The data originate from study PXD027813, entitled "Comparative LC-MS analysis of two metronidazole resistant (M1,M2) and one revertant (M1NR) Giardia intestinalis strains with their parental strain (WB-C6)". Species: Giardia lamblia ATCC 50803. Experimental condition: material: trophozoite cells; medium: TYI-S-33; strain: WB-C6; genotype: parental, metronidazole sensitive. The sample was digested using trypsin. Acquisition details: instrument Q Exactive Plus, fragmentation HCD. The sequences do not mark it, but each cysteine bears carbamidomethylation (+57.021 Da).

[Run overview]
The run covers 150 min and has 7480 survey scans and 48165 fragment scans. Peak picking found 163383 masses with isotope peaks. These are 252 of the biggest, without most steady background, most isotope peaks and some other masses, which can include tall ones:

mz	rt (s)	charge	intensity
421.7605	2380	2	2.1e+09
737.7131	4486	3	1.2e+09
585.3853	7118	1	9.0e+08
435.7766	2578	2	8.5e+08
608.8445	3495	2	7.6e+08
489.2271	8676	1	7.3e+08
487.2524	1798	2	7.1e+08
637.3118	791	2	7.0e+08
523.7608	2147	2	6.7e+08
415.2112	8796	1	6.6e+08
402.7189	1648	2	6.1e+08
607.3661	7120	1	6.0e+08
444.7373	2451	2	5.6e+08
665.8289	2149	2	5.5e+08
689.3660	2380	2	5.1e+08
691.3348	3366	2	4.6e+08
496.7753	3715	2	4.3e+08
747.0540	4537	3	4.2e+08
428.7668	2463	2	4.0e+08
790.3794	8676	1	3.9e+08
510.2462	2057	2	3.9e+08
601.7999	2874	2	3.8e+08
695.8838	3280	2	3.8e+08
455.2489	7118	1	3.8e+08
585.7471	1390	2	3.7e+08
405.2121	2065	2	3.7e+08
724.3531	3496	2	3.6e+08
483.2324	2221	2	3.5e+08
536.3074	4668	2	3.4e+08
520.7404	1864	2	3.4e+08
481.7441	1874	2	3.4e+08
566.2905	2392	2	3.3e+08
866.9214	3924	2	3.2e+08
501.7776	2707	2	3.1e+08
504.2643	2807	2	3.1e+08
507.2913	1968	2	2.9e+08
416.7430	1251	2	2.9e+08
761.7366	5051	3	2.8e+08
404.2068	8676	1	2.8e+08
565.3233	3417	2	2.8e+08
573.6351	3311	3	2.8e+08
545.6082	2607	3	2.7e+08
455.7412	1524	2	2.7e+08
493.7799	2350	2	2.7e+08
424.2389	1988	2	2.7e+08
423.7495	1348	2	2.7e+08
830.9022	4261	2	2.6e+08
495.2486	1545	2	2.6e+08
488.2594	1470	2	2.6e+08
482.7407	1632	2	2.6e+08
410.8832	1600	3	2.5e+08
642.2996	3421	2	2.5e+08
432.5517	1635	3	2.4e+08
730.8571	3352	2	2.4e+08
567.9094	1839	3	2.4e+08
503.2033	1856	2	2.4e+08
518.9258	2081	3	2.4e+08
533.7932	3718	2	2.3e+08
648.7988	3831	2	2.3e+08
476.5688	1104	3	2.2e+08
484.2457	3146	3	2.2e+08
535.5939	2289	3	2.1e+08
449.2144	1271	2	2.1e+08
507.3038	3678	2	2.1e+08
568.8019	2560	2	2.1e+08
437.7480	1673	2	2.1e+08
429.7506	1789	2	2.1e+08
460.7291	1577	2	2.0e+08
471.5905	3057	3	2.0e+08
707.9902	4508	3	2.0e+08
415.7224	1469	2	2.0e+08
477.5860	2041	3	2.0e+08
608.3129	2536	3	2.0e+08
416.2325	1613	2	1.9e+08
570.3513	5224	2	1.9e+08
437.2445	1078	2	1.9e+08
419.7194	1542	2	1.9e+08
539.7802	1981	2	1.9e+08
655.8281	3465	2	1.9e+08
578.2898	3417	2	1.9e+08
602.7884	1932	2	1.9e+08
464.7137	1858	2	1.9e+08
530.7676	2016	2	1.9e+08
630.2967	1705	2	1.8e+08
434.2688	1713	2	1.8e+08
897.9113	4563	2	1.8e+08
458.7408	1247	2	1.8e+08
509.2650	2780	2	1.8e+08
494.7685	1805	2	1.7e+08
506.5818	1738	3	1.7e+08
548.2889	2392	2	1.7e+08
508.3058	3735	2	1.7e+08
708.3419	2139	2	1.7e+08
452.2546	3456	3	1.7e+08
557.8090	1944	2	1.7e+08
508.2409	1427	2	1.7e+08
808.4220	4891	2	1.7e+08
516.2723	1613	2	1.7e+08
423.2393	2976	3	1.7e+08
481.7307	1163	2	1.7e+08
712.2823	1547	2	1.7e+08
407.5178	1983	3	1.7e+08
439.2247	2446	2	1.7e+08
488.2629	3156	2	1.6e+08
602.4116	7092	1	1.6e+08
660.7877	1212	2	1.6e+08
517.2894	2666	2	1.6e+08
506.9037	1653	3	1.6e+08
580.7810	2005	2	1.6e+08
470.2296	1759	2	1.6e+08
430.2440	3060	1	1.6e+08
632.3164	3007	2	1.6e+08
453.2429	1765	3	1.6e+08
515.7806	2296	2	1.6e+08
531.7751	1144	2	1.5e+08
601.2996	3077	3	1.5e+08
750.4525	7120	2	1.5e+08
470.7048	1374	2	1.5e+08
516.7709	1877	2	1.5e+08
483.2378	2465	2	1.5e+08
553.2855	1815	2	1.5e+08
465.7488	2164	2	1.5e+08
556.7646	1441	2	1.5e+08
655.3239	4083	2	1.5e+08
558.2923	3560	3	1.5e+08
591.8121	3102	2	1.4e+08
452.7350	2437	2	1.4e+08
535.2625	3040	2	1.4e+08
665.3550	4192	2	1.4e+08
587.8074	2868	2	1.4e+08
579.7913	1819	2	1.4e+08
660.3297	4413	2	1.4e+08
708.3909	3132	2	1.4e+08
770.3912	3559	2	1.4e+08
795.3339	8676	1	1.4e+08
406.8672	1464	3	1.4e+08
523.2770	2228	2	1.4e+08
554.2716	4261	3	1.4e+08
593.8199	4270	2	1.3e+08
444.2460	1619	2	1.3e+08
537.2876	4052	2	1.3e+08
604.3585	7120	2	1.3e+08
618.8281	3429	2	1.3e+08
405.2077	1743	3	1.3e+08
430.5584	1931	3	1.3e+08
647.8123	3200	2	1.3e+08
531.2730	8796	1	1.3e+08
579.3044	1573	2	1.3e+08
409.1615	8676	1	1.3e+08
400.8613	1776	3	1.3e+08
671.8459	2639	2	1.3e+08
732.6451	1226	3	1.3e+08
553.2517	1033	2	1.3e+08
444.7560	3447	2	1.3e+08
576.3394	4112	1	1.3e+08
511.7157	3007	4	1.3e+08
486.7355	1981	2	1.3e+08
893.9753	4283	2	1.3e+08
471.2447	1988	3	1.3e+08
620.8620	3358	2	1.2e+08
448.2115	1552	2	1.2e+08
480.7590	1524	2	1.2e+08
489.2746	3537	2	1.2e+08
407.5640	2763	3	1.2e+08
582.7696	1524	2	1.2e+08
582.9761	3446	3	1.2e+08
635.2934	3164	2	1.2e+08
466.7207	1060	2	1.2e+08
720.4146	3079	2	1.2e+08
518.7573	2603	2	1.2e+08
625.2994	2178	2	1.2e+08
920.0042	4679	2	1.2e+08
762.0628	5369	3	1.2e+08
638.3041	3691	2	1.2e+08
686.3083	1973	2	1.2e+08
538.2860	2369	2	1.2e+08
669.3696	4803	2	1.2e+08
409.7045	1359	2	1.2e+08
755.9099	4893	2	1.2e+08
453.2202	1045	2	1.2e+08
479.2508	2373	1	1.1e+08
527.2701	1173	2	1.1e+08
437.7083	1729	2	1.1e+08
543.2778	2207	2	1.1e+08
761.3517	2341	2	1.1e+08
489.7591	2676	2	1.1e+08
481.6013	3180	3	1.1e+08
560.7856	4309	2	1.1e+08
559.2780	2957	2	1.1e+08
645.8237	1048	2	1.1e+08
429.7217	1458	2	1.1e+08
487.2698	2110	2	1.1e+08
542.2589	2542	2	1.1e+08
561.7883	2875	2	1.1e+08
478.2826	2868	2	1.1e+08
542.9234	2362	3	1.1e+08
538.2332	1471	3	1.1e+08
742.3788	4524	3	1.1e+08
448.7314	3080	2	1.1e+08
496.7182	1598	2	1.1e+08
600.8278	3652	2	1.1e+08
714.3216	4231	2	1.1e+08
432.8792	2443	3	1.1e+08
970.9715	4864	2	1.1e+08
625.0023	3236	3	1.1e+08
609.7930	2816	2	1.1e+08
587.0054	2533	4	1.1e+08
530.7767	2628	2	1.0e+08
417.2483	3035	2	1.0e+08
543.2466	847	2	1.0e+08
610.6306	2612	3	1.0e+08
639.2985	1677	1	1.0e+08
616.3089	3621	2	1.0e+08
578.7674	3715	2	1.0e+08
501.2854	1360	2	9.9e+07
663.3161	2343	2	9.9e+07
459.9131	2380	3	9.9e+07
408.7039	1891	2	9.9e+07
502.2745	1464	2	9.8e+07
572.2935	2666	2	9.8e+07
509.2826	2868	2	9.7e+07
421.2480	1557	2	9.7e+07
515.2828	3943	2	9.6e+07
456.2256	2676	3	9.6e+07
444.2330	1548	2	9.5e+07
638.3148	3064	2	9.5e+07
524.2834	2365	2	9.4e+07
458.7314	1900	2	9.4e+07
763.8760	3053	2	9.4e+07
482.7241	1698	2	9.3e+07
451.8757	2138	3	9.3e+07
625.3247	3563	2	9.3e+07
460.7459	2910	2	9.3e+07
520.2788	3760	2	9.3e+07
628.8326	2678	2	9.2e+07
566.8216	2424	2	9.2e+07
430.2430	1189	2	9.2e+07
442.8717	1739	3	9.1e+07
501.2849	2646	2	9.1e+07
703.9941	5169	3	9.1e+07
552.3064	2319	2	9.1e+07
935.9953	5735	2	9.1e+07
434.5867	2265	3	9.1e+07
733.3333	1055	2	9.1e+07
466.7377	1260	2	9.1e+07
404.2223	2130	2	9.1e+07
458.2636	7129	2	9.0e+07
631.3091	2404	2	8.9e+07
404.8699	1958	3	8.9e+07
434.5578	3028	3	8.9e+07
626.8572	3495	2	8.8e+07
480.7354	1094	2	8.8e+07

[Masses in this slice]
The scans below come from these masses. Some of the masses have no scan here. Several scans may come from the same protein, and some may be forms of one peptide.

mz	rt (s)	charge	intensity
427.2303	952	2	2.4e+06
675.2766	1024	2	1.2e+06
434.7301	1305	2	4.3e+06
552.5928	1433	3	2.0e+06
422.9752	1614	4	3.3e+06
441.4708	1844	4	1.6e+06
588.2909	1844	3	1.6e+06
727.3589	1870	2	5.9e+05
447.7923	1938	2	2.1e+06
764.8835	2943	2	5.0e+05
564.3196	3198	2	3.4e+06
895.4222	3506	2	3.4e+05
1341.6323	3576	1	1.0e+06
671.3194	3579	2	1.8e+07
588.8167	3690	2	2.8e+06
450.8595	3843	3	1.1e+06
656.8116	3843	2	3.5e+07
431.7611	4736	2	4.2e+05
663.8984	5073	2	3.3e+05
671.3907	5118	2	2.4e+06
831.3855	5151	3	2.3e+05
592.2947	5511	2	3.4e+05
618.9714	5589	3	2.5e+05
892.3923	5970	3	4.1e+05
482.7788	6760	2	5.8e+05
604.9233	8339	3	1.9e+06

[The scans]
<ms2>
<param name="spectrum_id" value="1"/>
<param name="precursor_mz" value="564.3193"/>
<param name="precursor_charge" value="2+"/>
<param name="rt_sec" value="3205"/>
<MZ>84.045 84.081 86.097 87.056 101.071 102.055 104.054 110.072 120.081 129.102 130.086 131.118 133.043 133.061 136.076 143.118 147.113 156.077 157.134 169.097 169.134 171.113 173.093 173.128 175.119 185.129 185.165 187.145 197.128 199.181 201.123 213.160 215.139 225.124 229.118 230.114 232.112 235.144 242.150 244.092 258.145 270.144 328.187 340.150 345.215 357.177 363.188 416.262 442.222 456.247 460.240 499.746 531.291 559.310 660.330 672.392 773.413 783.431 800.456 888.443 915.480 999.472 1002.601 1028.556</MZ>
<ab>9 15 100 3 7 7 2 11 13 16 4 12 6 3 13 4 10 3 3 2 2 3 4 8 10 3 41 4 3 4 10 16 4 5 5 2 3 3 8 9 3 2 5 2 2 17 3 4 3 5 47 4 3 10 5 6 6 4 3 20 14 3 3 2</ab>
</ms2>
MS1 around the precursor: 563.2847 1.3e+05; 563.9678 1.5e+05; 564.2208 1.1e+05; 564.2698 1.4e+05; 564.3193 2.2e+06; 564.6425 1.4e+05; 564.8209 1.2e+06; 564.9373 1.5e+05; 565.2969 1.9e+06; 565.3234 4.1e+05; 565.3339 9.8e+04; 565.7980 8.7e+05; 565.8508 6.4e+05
Likeliest peptide: VLDQLVPSEK [almost certain]
Source protein: Alpha-snap (GL50803_0010856, A0A644EZI2)
What each peak is: imm E-H2O 84.045 | imm K-NH3 84.081 | imm L/I 86.097 | imm Q 101.071 | imm E 102.055 | y1-H2O 129.102 | y1-NH3 130.086 | y1 147.113 | internal VP-CO 169.134 | a2 185.165 | internal VP 197.128 | internal LD-CO 201.123 | b2 213.160 | internal LD 229.118 | internal QL 242.150 | internal DQ 244.092 | y2-H2O 258.145 | b3 328.187 | internal LDQ 357.177 | y3 363.188 | b4 456.247 | y4 460.240 | y5 559.310 | y6 672.392 | y7-NH3 783.431 | y7 800.456 | y8 915.480 | y9 1028.556

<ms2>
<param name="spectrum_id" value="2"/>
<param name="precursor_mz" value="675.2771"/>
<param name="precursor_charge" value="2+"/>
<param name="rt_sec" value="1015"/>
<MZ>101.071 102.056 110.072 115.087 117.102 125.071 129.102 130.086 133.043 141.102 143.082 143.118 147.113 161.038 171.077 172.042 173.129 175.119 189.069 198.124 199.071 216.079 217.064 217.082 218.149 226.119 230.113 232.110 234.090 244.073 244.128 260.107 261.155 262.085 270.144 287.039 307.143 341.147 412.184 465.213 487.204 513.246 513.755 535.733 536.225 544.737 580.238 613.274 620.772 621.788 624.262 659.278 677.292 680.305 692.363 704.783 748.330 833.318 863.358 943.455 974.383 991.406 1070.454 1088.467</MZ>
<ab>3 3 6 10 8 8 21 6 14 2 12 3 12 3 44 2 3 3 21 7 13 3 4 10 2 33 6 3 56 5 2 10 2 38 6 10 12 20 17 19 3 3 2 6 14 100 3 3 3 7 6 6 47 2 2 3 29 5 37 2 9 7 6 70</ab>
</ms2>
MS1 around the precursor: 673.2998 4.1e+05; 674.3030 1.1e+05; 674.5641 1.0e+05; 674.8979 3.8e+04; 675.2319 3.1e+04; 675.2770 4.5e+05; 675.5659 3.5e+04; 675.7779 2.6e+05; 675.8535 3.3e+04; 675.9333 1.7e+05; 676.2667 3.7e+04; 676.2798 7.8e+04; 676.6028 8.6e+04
Likeliest peptide: CTPQDAPDGTCK [almost certain]
Source protein: VSP (GL50803_00137721, A0A644F8I7)
What each peak is: imm Q 101.071 | y1-H2O 129.102 | y1-NH3 130.086 | a1 133.043 | y1 147.113 | internal PQ-CO 198.124 | internal PQ 226.119 | a2 234.090 | b2-H2O 244.073 | b2 262.085 | y2 307.143 | internal PQD 341.147 | internal PQDA 412.184 | y4 465.213 | y10-H2O^2 535.733 | y10-NH3^2 536.225 | y10^2 544.737 | y5 580.238 | internal PQDAPD 624.262 | y6-H2O 659.278 | y6 677.292 | y7 748.330 | y8 863.358 | y9-NH3 974.383 | y9 991.406 | y10-H2O 1070.454 | y10 1088.467

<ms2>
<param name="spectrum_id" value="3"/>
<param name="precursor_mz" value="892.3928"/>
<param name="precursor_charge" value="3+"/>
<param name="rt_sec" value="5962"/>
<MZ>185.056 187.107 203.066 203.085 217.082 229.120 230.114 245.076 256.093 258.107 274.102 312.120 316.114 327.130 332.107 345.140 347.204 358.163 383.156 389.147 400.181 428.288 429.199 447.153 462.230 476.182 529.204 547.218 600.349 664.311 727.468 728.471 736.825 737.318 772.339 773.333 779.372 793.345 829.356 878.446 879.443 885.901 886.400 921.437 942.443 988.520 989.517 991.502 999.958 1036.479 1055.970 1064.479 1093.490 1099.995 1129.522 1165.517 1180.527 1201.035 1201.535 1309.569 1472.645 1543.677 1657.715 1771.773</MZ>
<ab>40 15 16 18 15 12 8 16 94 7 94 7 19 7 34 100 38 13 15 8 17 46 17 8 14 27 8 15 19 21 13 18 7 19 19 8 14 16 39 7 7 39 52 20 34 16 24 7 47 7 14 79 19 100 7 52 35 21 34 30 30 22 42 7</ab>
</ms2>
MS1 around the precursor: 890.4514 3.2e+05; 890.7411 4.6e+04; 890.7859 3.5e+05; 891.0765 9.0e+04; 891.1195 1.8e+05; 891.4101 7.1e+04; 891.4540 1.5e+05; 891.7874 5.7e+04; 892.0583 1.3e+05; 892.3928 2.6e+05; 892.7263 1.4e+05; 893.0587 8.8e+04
Likeliest peptide: DSAAMAEDIINAYESGDKEAMDTAR via the M+1 peak [almost certain]
Source protein: Alpha-snap (GL50803_0010856, A0A644EZI2)
What each peak is: b2-H2O 185.056 | b2 203.066 | internal AM 203.085 | internal ES 217.082 | internal DI 229.120 | internal SAA 230.114 | internal ED 245.076 | b3-H2O 256.093 | b3 274.102 | internal AED 316.114 | b4-H2O 327.130 | b4 345.140 | y3 347.204 | internal EDI 358.163 | internal AEDI 429.199 | internal MAED 447.153 | y4 462.230 | b5 476.182 | b6-H2O 529.204 | b6 547.218 | y6 664.311 | y13^2 736.825 | y14^2 772.339 | y7 793.345 | y15^2 829.356 | y16^2 885.901 | y16^2 isotope 886.400 | y8 921.437 | y17^2 942.443 | y18^2 999.958 | y9 1036.479 | y19-NH3^2 1055.970 | y19^2 1064.479 | y10 1093.490 | y20^2 1099.995 | y21^2 1165.517 | y11 1180.527 | y22^2 1201.035 | y22^2 isotope 1201.535 | y12 1309.569 | y13 1472.645 | y14 1543.677 | y15 1657.715

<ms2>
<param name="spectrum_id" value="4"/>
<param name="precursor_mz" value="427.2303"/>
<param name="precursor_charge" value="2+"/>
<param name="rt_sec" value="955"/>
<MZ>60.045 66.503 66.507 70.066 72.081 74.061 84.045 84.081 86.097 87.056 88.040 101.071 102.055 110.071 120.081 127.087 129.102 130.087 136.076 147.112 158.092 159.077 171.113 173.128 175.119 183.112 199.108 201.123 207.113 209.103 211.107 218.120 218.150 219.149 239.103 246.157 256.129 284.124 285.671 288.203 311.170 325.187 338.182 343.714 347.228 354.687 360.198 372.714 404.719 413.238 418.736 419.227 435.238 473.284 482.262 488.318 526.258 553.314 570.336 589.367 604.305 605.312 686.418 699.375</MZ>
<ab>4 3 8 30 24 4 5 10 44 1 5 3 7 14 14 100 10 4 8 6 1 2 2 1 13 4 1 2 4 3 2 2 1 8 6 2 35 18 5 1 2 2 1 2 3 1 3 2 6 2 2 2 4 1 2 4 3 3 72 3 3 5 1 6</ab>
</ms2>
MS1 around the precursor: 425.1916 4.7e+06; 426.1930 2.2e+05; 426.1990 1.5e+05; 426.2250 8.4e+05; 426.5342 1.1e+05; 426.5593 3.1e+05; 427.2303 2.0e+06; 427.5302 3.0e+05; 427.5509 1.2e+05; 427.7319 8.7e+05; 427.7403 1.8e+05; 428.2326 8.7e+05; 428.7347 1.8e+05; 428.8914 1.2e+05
Likeliest peptide: no peptide assigned

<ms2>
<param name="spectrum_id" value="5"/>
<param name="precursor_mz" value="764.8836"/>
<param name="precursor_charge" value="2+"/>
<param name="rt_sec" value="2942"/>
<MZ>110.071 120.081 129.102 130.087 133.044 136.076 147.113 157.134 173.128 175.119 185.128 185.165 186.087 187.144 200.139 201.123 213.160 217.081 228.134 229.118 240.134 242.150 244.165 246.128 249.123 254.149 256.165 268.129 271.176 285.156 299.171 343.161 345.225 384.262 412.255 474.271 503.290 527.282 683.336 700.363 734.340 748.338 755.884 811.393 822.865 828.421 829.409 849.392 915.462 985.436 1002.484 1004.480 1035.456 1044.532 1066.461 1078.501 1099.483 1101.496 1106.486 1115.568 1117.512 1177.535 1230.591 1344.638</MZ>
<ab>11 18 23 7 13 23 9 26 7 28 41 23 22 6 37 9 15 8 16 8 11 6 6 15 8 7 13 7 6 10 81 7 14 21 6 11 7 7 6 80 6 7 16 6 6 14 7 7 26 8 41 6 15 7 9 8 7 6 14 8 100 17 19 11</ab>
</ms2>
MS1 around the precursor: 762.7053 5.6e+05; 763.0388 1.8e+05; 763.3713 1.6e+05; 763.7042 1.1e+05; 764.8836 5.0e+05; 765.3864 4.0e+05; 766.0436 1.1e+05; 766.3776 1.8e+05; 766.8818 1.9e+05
Likeliest peptide: IANIDSSQPEEGLR [almost certain]
Source protein: Uncharacterized protein (GL50803_0016613, A8BNE2)
What each peak is: a2 157.134 | y1 175.119 | b2 185.128 | internal AN 186.087 | internal NI-CO 200.139 | internal ID-CO 201.123 | internal NI 228.134 | internal ID 229.118 | a3 271.176 | b3 299.171 | internal NID 343.161 | y3 345.225 | a4 384.262 | b4 412.255 | y4 474.271 | b5 527.282 | b7-H2O 683.336 | y6 700.363 | p-H2O^2 755.884 | b8-H2O 811.393 | y7 828.421 | b8 829.409 | y9 1002.484 | y10 1117.512 | y11 1230.591 | y12 1344.638

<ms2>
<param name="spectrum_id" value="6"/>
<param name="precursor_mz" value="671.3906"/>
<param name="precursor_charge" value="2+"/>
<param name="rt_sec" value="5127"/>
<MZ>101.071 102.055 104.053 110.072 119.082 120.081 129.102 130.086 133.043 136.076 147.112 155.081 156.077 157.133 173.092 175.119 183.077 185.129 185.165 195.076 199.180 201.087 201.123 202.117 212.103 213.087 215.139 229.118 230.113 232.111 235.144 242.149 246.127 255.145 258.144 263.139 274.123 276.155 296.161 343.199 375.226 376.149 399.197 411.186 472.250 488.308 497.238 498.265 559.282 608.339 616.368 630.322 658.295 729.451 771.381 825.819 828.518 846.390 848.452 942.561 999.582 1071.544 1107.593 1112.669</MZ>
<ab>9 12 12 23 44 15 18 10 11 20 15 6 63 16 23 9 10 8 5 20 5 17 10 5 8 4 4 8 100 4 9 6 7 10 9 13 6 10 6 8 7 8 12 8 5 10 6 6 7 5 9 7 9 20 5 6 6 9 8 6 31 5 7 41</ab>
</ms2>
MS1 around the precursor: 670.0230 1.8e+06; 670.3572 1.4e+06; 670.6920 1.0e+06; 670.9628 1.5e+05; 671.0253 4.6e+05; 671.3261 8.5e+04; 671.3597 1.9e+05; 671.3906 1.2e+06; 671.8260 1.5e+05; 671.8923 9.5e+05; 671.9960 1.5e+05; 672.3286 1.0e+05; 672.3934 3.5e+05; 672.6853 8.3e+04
Likeliest peptide: TQLGNVLQLVEK [almost certain]
Source protein: Alpha-snap (GL50803_0010856, A0A644EZI2)
What each peak is: imm Q 101.071 | imm E 102.055 | y1-H2O 129.102 | y1-NH3 130.086 | y1 147.112 | a2 202.117 | b2-H2O 212.103 | b2-NH3 213.087 | b2 230.113 | y2-H2O 258.144 | y2 276.155 | b3 343.199 | y3 375.226 | y4 488.308 | b5-NH3 497.238 | y5 616.368 | y6 729.451 | y7 828.518 | y8 942.561 | y9 999.582 | y10 1112.669

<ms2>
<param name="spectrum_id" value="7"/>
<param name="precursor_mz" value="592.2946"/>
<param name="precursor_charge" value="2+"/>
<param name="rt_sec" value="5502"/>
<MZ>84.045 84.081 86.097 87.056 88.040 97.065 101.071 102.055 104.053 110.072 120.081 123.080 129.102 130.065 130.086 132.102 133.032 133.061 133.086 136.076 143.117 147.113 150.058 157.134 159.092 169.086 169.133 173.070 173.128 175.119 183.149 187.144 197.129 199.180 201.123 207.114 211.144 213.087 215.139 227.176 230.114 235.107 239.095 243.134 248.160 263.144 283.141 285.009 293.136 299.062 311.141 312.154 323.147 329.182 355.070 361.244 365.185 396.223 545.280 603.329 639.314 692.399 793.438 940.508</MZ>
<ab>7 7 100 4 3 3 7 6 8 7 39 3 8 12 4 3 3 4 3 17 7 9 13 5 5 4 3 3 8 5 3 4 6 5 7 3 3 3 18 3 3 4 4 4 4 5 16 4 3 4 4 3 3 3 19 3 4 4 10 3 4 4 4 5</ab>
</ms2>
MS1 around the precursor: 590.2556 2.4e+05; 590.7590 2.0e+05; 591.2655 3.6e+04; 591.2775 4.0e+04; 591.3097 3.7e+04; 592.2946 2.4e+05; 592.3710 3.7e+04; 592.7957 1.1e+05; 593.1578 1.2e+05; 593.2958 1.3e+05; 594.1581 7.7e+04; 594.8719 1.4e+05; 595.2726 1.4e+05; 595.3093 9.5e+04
Likeliest peptide: FYTNLPGQLM [about even]
Source protein: Ribosomal protein L35a (GL50803_005947, A8BKK5), if the peptide is right
What each peak is: imm Q-NH3 84.045 | imm L/I 86.097 | imm N 87.056 | imm Q 101.071 | imm M 104.053 | imm F 120.081 | imm Y 136.076 | y1 150.058 | internal LP-CO 183.149 | internal LP 211.144 | y2 263.144 | a2 283.141 | b2-H2O 293.136 | b2 311.141 | internal TNL 329.182 | y5 545.280 | b5 639.314

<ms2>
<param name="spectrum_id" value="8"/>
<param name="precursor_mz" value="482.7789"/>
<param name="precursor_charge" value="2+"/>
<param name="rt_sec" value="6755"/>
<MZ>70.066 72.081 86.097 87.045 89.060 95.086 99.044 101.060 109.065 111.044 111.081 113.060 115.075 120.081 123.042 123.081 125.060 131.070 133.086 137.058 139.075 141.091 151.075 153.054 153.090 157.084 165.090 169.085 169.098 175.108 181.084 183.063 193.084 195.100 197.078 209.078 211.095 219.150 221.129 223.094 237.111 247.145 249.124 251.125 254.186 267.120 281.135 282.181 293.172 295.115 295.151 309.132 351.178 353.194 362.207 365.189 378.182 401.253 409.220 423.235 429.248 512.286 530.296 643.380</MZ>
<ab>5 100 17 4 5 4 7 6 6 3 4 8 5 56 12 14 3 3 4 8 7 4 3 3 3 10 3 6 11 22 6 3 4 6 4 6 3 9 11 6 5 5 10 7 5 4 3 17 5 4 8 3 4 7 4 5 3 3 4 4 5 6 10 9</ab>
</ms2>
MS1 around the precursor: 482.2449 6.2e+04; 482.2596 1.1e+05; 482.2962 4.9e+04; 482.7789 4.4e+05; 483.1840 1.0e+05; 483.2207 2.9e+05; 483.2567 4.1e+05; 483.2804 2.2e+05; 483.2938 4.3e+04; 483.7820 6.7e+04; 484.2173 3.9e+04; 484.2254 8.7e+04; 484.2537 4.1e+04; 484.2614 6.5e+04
Likeliest peptide: TFLPAIFVG [about even]
Source protein: Ribosomal protein L35a (GL50803_005947, A8BKK5), if the peptide is right
What each peak is: imm P 70.066 | imm V 72.081 | imm L/I 86.097 | imm F 120.081 | internal PA 169.098 | y2 175.108 | internal FV-CO 219.150 | a2 221.129 | internal FV 247.145 | b2 249.124 | internal LPA 282.181 | b3 362.207 | internal FLPA 429.248 | b5-H2O 512.286 | b5 530.296 | b6 643.380

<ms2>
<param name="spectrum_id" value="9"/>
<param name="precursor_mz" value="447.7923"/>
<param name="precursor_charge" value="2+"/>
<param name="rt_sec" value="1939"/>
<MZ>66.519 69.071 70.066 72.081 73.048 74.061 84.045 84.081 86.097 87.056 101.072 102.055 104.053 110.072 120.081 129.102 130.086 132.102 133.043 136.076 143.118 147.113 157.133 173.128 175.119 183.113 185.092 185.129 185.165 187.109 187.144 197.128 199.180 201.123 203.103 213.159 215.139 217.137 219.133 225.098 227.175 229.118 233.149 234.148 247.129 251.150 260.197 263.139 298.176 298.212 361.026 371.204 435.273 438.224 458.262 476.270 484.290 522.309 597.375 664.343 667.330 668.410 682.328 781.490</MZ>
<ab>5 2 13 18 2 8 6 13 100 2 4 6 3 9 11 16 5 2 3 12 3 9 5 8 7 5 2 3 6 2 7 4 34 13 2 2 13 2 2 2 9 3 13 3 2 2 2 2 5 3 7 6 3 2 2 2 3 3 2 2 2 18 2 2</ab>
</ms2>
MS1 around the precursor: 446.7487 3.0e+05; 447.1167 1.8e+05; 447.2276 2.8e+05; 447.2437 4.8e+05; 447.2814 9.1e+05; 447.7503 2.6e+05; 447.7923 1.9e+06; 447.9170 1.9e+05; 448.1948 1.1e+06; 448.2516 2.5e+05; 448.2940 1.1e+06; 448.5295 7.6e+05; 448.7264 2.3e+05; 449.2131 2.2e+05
Likeliest peptide: LIAIIHSK [almost certain]
Source protein: Ribosomal protein L35a (GL50803_005947, A8BKK5)
What each peak is: imm K-NH3 84.081 | imm L/I 86.097 | imm H 110.072 | y1-H2O 129.102 | y1-NH3 130.086 | y1 147.113 | internal IA-CO 157.133 | internal IA 185.129 | a2 199.180 | internal HS 225.098 | b2 227.175 | y2 234.148 | internal IH 251.150 | b3 298.212 | y3 371.204 | internal AIIH 435.273 | y4 484.290 | y5 597.375 | y6 668.410 | y7 781.490

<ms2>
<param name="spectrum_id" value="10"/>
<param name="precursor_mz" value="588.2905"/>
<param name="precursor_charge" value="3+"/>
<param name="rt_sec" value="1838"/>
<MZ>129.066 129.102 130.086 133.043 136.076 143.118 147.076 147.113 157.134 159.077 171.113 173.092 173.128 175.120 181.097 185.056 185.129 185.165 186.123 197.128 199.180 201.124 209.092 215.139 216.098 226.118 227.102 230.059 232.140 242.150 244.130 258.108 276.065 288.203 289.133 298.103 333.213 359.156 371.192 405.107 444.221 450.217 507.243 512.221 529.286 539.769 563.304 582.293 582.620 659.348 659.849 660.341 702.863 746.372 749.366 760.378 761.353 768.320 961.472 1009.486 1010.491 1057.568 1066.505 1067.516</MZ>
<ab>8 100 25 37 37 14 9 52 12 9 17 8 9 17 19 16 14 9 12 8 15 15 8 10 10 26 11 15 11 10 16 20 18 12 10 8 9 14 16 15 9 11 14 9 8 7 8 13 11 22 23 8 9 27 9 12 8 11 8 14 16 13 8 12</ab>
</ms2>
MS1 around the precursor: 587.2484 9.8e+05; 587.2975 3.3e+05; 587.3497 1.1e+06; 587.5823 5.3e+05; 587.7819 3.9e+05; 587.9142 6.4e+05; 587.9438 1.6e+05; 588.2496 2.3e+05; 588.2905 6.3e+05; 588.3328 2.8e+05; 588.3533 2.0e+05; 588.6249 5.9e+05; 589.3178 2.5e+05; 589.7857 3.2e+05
Likeliest peptide: DKDSPYSGQTHTISVK [highly likely]
Source protein: Ubiquitin-conjugating enzyme E2-17 kDa (GL50803_003978, A8B939)
What each peak is: y1-H2O 129.102 | y1-NH3 130.086 | imm Y 136.076 | y1 147.113 | y4-NH3^2 215.139 | b2-H2O 226.118 | b2-NH3 227.102 | b2 244.130 | y3 333.213 | b3 359.156 | y10^2 529.286 | p-H2O^3 582.293 | p-NH3^3 582.620 | y12^2 659.348 | y12^2 isotope 659.849 | y13^2 702.863 | y14^2 760.378 | y10 1057.568

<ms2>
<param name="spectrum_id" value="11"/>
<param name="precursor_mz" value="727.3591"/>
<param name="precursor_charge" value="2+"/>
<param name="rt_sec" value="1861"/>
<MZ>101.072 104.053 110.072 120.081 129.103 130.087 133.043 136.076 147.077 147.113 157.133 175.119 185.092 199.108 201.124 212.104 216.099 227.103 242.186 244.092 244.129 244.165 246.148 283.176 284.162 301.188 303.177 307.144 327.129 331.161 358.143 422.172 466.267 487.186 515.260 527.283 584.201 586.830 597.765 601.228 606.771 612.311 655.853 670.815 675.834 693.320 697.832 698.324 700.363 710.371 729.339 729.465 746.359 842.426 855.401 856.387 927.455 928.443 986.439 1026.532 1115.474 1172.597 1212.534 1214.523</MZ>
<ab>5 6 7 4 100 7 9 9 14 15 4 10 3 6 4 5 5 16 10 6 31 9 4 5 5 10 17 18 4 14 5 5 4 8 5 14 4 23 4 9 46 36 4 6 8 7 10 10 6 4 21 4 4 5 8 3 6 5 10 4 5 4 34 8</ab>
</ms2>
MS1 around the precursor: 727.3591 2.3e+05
Likeliest peptide: no confident match

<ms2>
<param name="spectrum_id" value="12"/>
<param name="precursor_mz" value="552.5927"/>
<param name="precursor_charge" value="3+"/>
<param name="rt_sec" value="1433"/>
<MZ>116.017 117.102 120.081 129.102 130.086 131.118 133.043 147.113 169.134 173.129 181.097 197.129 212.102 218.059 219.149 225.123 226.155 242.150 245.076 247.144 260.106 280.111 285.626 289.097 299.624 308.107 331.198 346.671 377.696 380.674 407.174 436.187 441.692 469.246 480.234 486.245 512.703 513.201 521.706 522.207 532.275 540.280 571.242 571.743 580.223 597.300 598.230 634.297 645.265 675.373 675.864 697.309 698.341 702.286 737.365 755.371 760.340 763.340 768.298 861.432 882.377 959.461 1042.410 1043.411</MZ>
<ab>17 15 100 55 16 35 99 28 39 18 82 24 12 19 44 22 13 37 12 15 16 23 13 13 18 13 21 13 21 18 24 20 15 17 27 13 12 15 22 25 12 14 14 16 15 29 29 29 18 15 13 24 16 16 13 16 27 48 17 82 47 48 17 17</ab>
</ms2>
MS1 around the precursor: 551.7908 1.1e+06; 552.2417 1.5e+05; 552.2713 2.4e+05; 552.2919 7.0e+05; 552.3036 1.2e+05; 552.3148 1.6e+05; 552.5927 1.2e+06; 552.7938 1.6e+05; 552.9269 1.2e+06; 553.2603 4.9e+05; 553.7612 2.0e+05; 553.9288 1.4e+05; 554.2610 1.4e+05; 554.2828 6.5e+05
Likeliest peptide: CQATHVPVEGACQAK [highly likely]
Source protein: VSP (GL50803_00137721, A0A644F8I7)
What each peak is: y1-H2O 129.102 | y1-NH3 130.086 | a1 133.043 | y1 147.113 | b2 289.097 | b5^2 299.624 | y9^2 480.234 | y6 634.297 | b6 697.309 | y7 763.340 | y9 959.461

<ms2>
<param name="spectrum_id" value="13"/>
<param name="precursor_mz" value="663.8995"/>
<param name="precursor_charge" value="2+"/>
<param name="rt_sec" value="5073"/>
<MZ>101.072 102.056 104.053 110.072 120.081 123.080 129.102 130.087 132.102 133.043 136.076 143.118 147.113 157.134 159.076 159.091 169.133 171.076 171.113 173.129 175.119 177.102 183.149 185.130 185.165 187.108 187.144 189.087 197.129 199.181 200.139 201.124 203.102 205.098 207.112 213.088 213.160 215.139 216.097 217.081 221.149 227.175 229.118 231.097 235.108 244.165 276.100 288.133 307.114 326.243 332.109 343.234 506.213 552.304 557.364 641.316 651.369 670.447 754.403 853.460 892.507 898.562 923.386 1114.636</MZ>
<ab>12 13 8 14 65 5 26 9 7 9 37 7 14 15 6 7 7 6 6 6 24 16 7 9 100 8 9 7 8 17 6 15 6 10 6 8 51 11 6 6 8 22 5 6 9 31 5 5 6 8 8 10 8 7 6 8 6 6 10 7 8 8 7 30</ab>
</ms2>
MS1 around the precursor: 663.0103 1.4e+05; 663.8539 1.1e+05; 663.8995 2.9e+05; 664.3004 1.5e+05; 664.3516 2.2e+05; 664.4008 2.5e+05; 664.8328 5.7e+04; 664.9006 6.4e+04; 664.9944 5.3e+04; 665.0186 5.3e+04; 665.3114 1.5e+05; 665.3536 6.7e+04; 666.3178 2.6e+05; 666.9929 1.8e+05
Likeliest peptide: IVSEDLLTIVPK [almost certain]
Source protein: Sec7 family protein (GL50803_00112258, A8BK70)
What each peak is: imm E 102.056 | y1-H2O 129.102 | y1-NH3 130.087 | y1 147.113 | a2 185.165 | b2 213.160 | y2 244.165 | internal SED 332.109 | y3 343.234 | y5 557.364 | y6 670.447 | b8-H2O 853.460 | y8 898.562 | y10 1114.636

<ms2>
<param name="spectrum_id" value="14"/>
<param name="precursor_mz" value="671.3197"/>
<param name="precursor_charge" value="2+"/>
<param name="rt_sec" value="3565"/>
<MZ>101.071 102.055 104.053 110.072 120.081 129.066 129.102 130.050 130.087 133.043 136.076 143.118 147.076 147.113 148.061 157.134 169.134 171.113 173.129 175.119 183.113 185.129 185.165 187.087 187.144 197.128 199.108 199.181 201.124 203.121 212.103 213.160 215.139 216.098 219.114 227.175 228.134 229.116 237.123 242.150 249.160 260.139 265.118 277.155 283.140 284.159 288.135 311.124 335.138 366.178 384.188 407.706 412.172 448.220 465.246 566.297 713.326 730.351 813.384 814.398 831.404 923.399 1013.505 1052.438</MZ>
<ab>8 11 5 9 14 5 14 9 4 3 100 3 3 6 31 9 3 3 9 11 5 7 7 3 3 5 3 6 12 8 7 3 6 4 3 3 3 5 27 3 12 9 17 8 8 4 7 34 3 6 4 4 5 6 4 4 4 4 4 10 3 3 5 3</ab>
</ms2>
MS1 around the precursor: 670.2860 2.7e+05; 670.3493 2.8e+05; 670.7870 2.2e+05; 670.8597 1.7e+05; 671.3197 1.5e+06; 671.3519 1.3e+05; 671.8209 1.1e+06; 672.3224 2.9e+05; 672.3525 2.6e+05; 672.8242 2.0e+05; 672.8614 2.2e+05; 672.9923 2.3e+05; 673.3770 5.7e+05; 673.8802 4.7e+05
Likeliest peptide: LYGNPNATVTYE [almost certain]
Source protein: Ribosomal protein L35a (GL50803_005947, A8BKK5)
What each peak is: imm E 102.055 | y1-H2O 130.050 | imm Y 136.076 | y1 148.061 | internal TV-CO 173.129 | internal TV-H2O 183.113 | internal TV 201.124 | internal NP 212.103 | internal TY-CO 237.123 | a2 249.160 | internal TY 265.118 | b2 277.155 | internal PNA 283.140 | y2 311.124 | internal YGN 335.138 | internal PNAT 384.188 | y3 412.172 | b4 448.220 | b7-NH3 713.326 | b7 730.351 | b8-H2O 813.384 | b8 831.404 | b10-H2O 1013.505

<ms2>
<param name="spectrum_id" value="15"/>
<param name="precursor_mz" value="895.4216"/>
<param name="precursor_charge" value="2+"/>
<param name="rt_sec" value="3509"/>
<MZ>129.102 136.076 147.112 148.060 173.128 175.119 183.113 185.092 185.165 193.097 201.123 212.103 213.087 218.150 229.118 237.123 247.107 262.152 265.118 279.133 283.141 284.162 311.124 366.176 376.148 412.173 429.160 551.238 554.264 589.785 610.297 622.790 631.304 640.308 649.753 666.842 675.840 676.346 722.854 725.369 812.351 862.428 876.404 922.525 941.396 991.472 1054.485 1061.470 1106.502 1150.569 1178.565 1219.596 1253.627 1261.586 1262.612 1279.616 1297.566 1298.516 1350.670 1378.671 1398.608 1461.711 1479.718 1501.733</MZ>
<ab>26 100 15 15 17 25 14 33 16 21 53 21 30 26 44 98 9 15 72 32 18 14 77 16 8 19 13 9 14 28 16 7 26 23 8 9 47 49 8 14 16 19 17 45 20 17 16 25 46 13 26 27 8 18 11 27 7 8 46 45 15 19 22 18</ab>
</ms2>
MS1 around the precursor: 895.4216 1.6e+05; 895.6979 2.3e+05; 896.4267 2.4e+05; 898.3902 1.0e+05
Relative to scan 14, this peptide measures about 448.20 Da heavier. The peaks in common include scan 14's y1, y2 and y3. Moved by the same mass: that scan's b2 to 725.369 (b5 here), b7 to 1178.565 (b10 here), b8 to 1279.616 (b11 here).
Likeliest peptide: YERLYGNPNATVTYE [almost certain]
Source protein: Ribosomal protein L35a (GL50803_005947, A8BKK5)
What each peak is: imm Y 136.076 | y1 148.060 | a2 265.118 | internal PNA 283.141 | y2 311.124 | y3 412.173 | b9^2 554.264 | b10^2 589.785 | b11-H2O^2 631.304 | b11^2 640.308 | b5 725.369 | y8-H2O 876.404 | a10 1150.569 | b10 1178.565 | b11-H2O 1261.586 | b11 1279.616 | b12 1378.671 | b13-H2O 1461.711 | b13 1479.718

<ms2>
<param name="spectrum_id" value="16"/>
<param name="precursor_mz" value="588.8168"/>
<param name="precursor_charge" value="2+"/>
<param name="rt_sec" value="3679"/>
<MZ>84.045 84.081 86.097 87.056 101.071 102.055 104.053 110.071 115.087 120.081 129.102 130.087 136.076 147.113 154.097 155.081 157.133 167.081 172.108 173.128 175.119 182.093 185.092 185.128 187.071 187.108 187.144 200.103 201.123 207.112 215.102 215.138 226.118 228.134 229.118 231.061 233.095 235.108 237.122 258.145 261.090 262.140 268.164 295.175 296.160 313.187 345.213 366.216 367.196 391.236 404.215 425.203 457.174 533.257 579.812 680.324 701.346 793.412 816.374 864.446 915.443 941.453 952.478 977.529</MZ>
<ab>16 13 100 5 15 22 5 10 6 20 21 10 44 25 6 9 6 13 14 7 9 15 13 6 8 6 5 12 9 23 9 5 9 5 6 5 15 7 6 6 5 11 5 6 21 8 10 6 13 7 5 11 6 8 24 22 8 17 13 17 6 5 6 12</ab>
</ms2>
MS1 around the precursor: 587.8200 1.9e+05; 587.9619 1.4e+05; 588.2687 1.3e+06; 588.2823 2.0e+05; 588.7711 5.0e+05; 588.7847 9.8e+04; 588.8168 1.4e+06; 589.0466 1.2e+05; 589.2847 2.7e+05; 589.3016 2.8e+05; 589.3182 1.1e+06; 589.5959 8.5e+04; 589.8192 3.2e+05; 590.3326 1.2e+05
Likeliest peptide: QALALFEQEK [almost certain]
Source protein: Alpha-snap (GL50803_0010856, A0A644EZI2)
What each peak is: imm E-H2O 84.045 | imm K-NH3 84.081 | imm L/I 86.097 | a1 101.071 | imm E 102.055 | imm F 120.081 | y1-H2O 129.102 | y1-NH3 130.087 | y1 147.113 | internal AL-CO 157.133 | a2 172.108 | b2-H2O 182.093 | internal AL 185.128 | b2 200.103 | y2-H2O 258.145 | b3-H2O 295.175 | b3-NH3 296.160 | b3 313.187 | b4-H2O 366.216 | b4-NH3 367.196 | y3 404.215 | y4 533.257 | p-H2O^2 579.812 | y5 680.324 | y6 793.412 | y7 864.446 | y8 977.529

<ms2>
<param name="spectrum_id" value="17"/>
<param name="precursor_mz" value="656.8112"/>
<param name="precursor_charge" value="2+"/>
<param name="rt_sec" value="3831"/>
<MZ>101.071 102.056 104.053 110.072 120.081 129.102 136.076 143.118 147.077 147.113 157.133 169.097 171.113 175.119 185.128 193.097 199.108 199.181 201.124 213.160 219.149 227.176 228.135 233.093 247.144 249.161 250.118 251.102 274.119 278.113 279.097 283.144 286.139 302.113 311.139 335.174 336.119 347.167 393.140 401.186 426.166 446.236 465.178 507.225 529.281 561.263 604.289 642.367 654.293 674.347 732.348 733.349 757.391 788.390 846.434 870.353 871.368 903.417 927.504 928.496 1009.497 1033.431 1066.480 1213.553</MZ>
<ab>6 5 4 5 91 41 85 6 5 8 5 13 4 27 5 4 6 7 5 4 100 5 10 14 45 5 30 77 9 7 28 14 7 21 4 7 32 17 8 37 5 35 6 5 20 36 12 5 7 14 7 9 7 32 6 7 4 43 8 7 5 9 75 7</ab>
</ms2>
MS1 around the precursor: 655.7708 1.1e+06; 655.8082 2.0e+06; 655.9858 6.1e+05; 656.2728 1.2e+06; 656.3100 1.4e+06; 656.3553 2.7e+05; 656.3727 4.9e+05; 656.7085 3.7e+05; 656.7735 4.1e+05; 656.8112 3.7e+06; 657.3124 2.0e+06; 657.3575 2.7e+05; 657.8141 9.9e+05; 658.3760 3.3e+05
Likeliest peptide: VFYDNIDVGDR [about even] or VFYDNLDVGDR [about even]
I/L variants: identical fragment masses.
Source protein: Ribosomal protein L35a (GL50803_005947, A8BKK5)
What each peak is (best match): imm F 120.081 | imm Y 136.076 | y1 175.119 | a2 219.149 | internal NI 228.135 | b2 247.144 | internal YD-CO 251.102 | internal YD 279.097 | internal FY-CO 283.144 | internal FY 311.139 | y3 347.167 | internal YDN 393.140 | internal FYD 426.166 | y4 446.236 | b4-H2O 507.225 | y5 561.263 | y6 674.347 | y7 788.390 | y8 903.417 | y9 1066.480 | y10 1213.553

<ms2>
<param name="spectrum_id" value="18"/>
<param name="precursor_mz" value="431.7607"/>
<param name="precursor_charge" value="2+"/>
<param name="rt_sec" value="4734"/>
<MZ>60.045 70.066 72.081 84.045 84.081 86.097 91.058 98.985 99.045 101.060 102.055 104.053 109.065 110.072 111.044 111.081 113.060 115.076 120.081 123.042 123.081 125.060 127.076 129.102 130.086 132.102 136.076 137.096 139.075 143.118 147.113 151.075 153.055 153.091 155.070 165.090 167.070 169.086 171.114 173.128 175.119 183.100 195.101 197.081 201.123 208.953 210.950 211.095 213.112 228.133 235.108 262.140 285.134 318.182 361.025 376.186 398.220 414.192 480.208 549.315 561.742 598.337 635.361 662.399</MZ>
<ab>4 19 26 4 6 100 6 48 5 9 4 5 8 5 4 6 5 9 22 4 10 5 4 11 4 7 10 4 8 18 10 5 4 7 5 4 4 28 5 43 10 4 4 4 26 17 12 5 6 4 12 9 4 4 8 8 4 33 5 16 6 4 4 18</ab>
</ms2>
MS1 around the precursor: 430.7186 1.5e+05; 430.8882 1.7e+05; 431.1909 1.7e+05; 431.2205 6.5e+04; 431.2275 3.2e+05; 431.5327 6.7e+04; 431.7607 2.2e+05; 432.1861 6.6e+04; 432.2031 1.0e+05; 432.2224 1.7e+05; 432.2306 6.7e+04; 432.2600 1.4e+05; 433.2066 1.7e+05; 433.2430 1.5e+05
Likeliest peptide: SLINLFR [about even] or LSLVFQR [less likely]
More than one sequence is compatible with the scan.
Source protein: Sec7 family protein (GL50803_00112258, A8BK70), if the peptide is right
What each peak is (best match): a1 60.045 | imm L/I 86.097 | imm F 120.081 | a2 173.128 | y1 175.119 | b2 201.123 | y4 549.315 | y5 662.399

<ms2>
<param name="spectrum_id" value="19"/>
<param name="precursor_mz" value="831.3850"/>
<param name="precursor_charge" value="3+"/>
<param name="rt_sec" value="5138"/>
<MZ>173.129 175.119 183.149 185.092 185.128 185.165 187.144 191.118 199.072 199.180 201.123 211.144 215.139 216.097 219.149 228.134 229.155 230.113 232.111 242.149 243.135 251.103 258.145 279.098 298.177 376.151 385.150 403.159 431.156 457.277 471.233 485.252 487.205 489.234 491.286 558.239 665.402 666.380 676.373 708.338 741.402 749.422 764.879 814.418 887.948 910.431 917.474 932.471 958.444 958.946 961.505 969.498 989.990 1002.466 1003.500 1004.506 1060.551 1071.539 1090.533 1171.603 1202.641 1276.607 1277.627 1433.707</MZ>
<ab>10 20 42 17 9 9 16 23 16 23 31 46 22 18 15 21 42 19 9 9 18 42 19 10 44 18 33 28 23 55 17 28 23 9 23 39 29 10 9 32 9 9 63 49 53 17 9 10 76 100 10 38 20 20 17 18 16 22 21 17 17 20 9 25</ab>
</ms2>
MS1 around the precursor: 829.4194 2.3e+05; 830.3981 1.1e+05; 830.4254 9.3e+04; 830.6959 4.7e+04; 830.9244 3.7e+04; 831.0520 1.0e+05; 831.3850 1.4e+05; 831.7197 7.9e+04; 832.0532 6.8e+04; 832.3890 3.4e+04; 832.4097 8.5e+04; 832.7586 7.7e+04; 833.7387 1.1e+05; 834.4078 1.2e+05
Likeliest peptide: DYPLSPPECNFTTPMFHPNVK via the M+1 peak [highly likely] or DYPLSPPECN[Deamidated]FTTPMFHPNVK [less likely]
Either deamidation, or the instrument picked a heavier isotope.
Source protein: Ubiquitin-conjugating enzyme E2-17 kDa (GL50803_003978, A8B939)
What each peak is (best match): y2-NH3 229.155 | a2 251.103 | b2 279.098 | internal PLS 298.177 | b3 376.151 | y4 457.277 | y8^2 485.252 | b4 489.234 | y12-NH3^2 708.338 | y6 741.402 | y16^2 958.444 | y16^2 isotope 958.946 | y8 969.498 | y10 1171.603

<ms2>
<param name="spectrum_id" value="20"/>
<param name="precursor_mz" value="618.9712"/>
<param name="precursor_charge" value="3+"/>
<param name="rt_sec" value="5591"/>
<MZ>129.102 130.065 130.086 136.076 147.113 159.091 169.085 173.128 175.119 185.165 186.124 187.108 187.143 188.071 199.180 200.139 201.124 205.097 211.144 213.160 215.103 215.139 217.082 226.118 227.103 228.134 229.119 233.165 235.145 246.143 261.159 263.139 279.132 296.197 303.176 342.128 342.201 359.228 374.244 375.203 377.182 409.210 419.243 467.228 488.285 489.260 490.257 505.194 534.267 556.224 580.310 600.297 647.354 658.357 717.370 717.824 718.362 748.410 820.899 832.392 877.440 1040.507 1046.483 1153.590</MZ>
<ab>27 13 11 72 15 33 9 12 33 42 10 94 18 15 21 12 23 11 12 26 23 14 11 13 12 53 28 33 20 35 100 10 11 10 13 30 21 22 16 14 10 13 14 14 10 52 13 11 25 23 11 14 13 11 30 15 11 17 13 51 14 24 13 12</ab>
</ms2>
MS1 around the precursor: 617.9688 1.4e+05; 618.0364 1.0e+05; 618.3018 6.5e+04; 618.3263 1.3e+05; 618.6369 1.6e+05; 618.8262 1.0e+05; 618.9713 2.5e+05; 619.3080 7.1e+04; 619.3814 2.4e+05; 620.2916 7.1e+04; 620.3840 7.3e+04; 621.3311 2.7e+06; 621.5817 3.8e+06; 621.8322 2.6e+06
Likeliest peptide: DVDENKLYETIDMLR via the M+1 peak [highly likely]
What each peak is: imm Y 136.076 | y1 175.119 | a2 187.108 | b2 215.103 | y3 419.243 | y4 534.267 | y5 647.354 | y7 877.440 | y8 1040.507 | y9 1153.590

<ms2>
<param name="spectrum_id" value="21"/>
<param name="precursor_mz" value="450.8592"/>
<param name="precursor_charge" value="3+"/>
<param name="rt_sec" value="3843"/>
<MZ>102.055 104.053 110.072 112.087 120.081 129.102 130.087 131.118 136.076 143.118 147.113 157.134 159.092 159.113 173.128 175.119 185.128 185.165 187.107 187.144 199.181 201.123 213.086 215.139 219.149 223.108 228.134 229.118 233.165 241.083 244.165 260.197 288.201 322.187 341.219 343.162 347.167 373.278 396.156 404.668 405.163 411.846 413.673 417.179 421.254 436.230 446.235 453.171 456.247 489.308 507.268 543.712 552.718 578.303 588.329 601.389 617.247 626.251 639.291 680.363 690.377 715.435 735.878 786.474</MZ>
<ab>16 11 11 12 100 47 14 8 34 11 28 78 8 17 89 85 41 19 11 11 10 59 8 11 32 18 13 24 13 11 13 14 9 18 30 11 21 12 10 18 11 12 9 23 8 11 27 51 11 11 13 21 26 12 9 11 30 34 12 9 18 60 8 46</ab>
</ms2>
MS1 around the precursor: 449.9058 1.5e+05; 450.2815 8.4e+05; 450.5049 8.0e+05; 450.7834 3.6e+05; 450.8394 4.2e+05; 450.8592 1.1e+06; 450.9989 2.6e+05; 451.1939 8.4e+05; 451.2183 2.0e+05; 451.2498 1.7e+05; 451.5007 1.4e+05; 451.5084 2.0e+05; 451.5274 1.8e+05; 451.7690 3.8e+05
Likeliest peptide: VFYDNIDVGDR and a calcium ion in place of two protons (+37.947 Da), position not fixed by the fragments [about even] or VFYDNLDVGDR with a calcium ion in place of two protons (+37.947 Da) (unlocalised) [about even]
I/L variants: identical fragment masses.
Source protein: Ribosomal protein L35a (GL50803_005947, A8BKK5)
What each peak is (best match): imm R-NH3 112.087 | imm F 120.081 | imm Y 136.076 | y1 175.119 | a2 219.149 | internal DNI 343.162 | y3 347.167 | y7-H2O^2 404.668 | y7^2 413.673 | y4 446.235 | y9-H2O^2 543.712 | y9^2 552.718 | y10-H2O^2 617.247 | y10^2 626.251

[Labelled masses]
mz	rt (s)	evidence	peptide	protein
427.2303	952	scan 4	not assigned	-
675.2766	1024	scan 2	CTPQDAPDGTCK	VSP (A0A644F8I7)
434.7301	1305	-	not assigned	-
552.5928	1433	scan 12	CQATHVPVEGACQAK	VSP (A0A644F8I7)
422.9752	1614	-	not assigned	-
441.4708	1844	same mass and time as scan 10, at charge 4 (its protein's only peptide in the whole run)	DKDSPYSGQTHTISVK	Ubiquitin-conjugating enzyme E2-17 kDa (A8B939) (rests on one peptide)
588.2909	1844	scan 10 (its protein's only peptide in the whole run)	DKDSPYSGQTHTISVK	Ubiquitin-conjugating enzyme E2-17 kDa (A8B939) (rests on one peptide)
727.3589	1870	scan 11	not assigned	-
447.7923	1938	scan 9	LIAIIHSK	Ribosomal protein L35a (A8BKK5)
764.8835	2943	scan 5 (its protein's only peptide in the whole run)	IANIDSSQPEEGLR	Uncharacterized protein (A8BNE2) (rests on one peptide)
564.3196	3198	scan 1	VLDQLVPSEK	Alpha-snap (A0A644EZI2)
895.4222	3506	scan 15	YERLYGNPNATVTYE	Ribosomal protein L35a (A8BKK5)
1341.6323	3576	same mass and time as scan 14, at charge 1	LYGNPNATVTYE	Ribosomal protein L35a (A8BKK5)
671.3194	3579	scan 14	LYGNPNATVTYE	Ribosomal protein L35a (A8BKK5)
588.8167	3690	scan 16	QALALFEQEK	Alpha-snap (A0A644EZI2)
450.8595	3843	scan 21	VFYDNIDVGDR plus a calcium ion in place of two protons (+37.947 Da), site not determined (I or L uncertain)	Ribosomal protein L35a (A8BKK5)
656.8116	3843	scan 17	VFYDNIDVGDR (I or L uncertain)	Ribosomal protein L35a (A8BKK5)
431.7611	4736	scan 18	SLINLFR (uncertain)	Sec7 family protein (A8BK70), if the peptide is right
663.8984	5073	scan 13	IVSEDLLTIVPK	Sec7 family protein (A8BK70)
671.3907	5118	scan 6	TQLGNVLQLVEK	Alpha-snap (A0A644EZI2)
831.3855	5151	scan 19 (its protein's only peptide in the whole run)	DYPLSPPECNFTTPMFHPNVK via the M+1 peak	Ubiquitin-conjugating enzyme E2-17 kDa (A8B939) (rests on one peptide)
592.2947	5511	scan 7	FYTNLPGQLM (only a guess)	Ribosomal protein L35a (A8BKK5), if the peptide is right
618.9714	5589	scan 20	DVDENKLYETIDMLR via the M+1 peak	-
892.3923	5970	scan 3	DSAAMAEDIINAYESGDKEAMDTAR via the M+1 peak	Alpha-snap (A0A644EZI2)
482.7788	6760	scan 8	TFLPAIFVG (uncertain)	Ribosomal protein L35a (A8BKK5), if the peptide is right
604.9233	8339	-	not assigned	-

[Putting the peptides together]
- Scans 1, 3, 6 and 16: 4 peptides of Alpha-snap (GL50803_0010856, A0A644EZI2). These scans cover residues 138-147, 168-179, 226-250 and 266-275 of its 282 residues.
- Scans 2 and 12: 2 peptides of VSP (GL50803_00137721, A0A644F8I7). These scans cover residues 68-79 and 129-143 of its 583 residues.
- Scans 9, 14, 15, 17 and 21: 4 peptides of Ribosomal protein L35a (GL50803_005947, A8BKK5). These scans cover residues 49-56, 94-104 and 109-123 of its 123 residues. Scans 7 and 8 may belong here too.
- Scans 10 and 19: 2 peptides of Ubiquitin-conjugating enzyme E2-17 kDa (GL50803_003978, A8B939). These scans cover residues 45-60 and 64-84 of its 158 residues.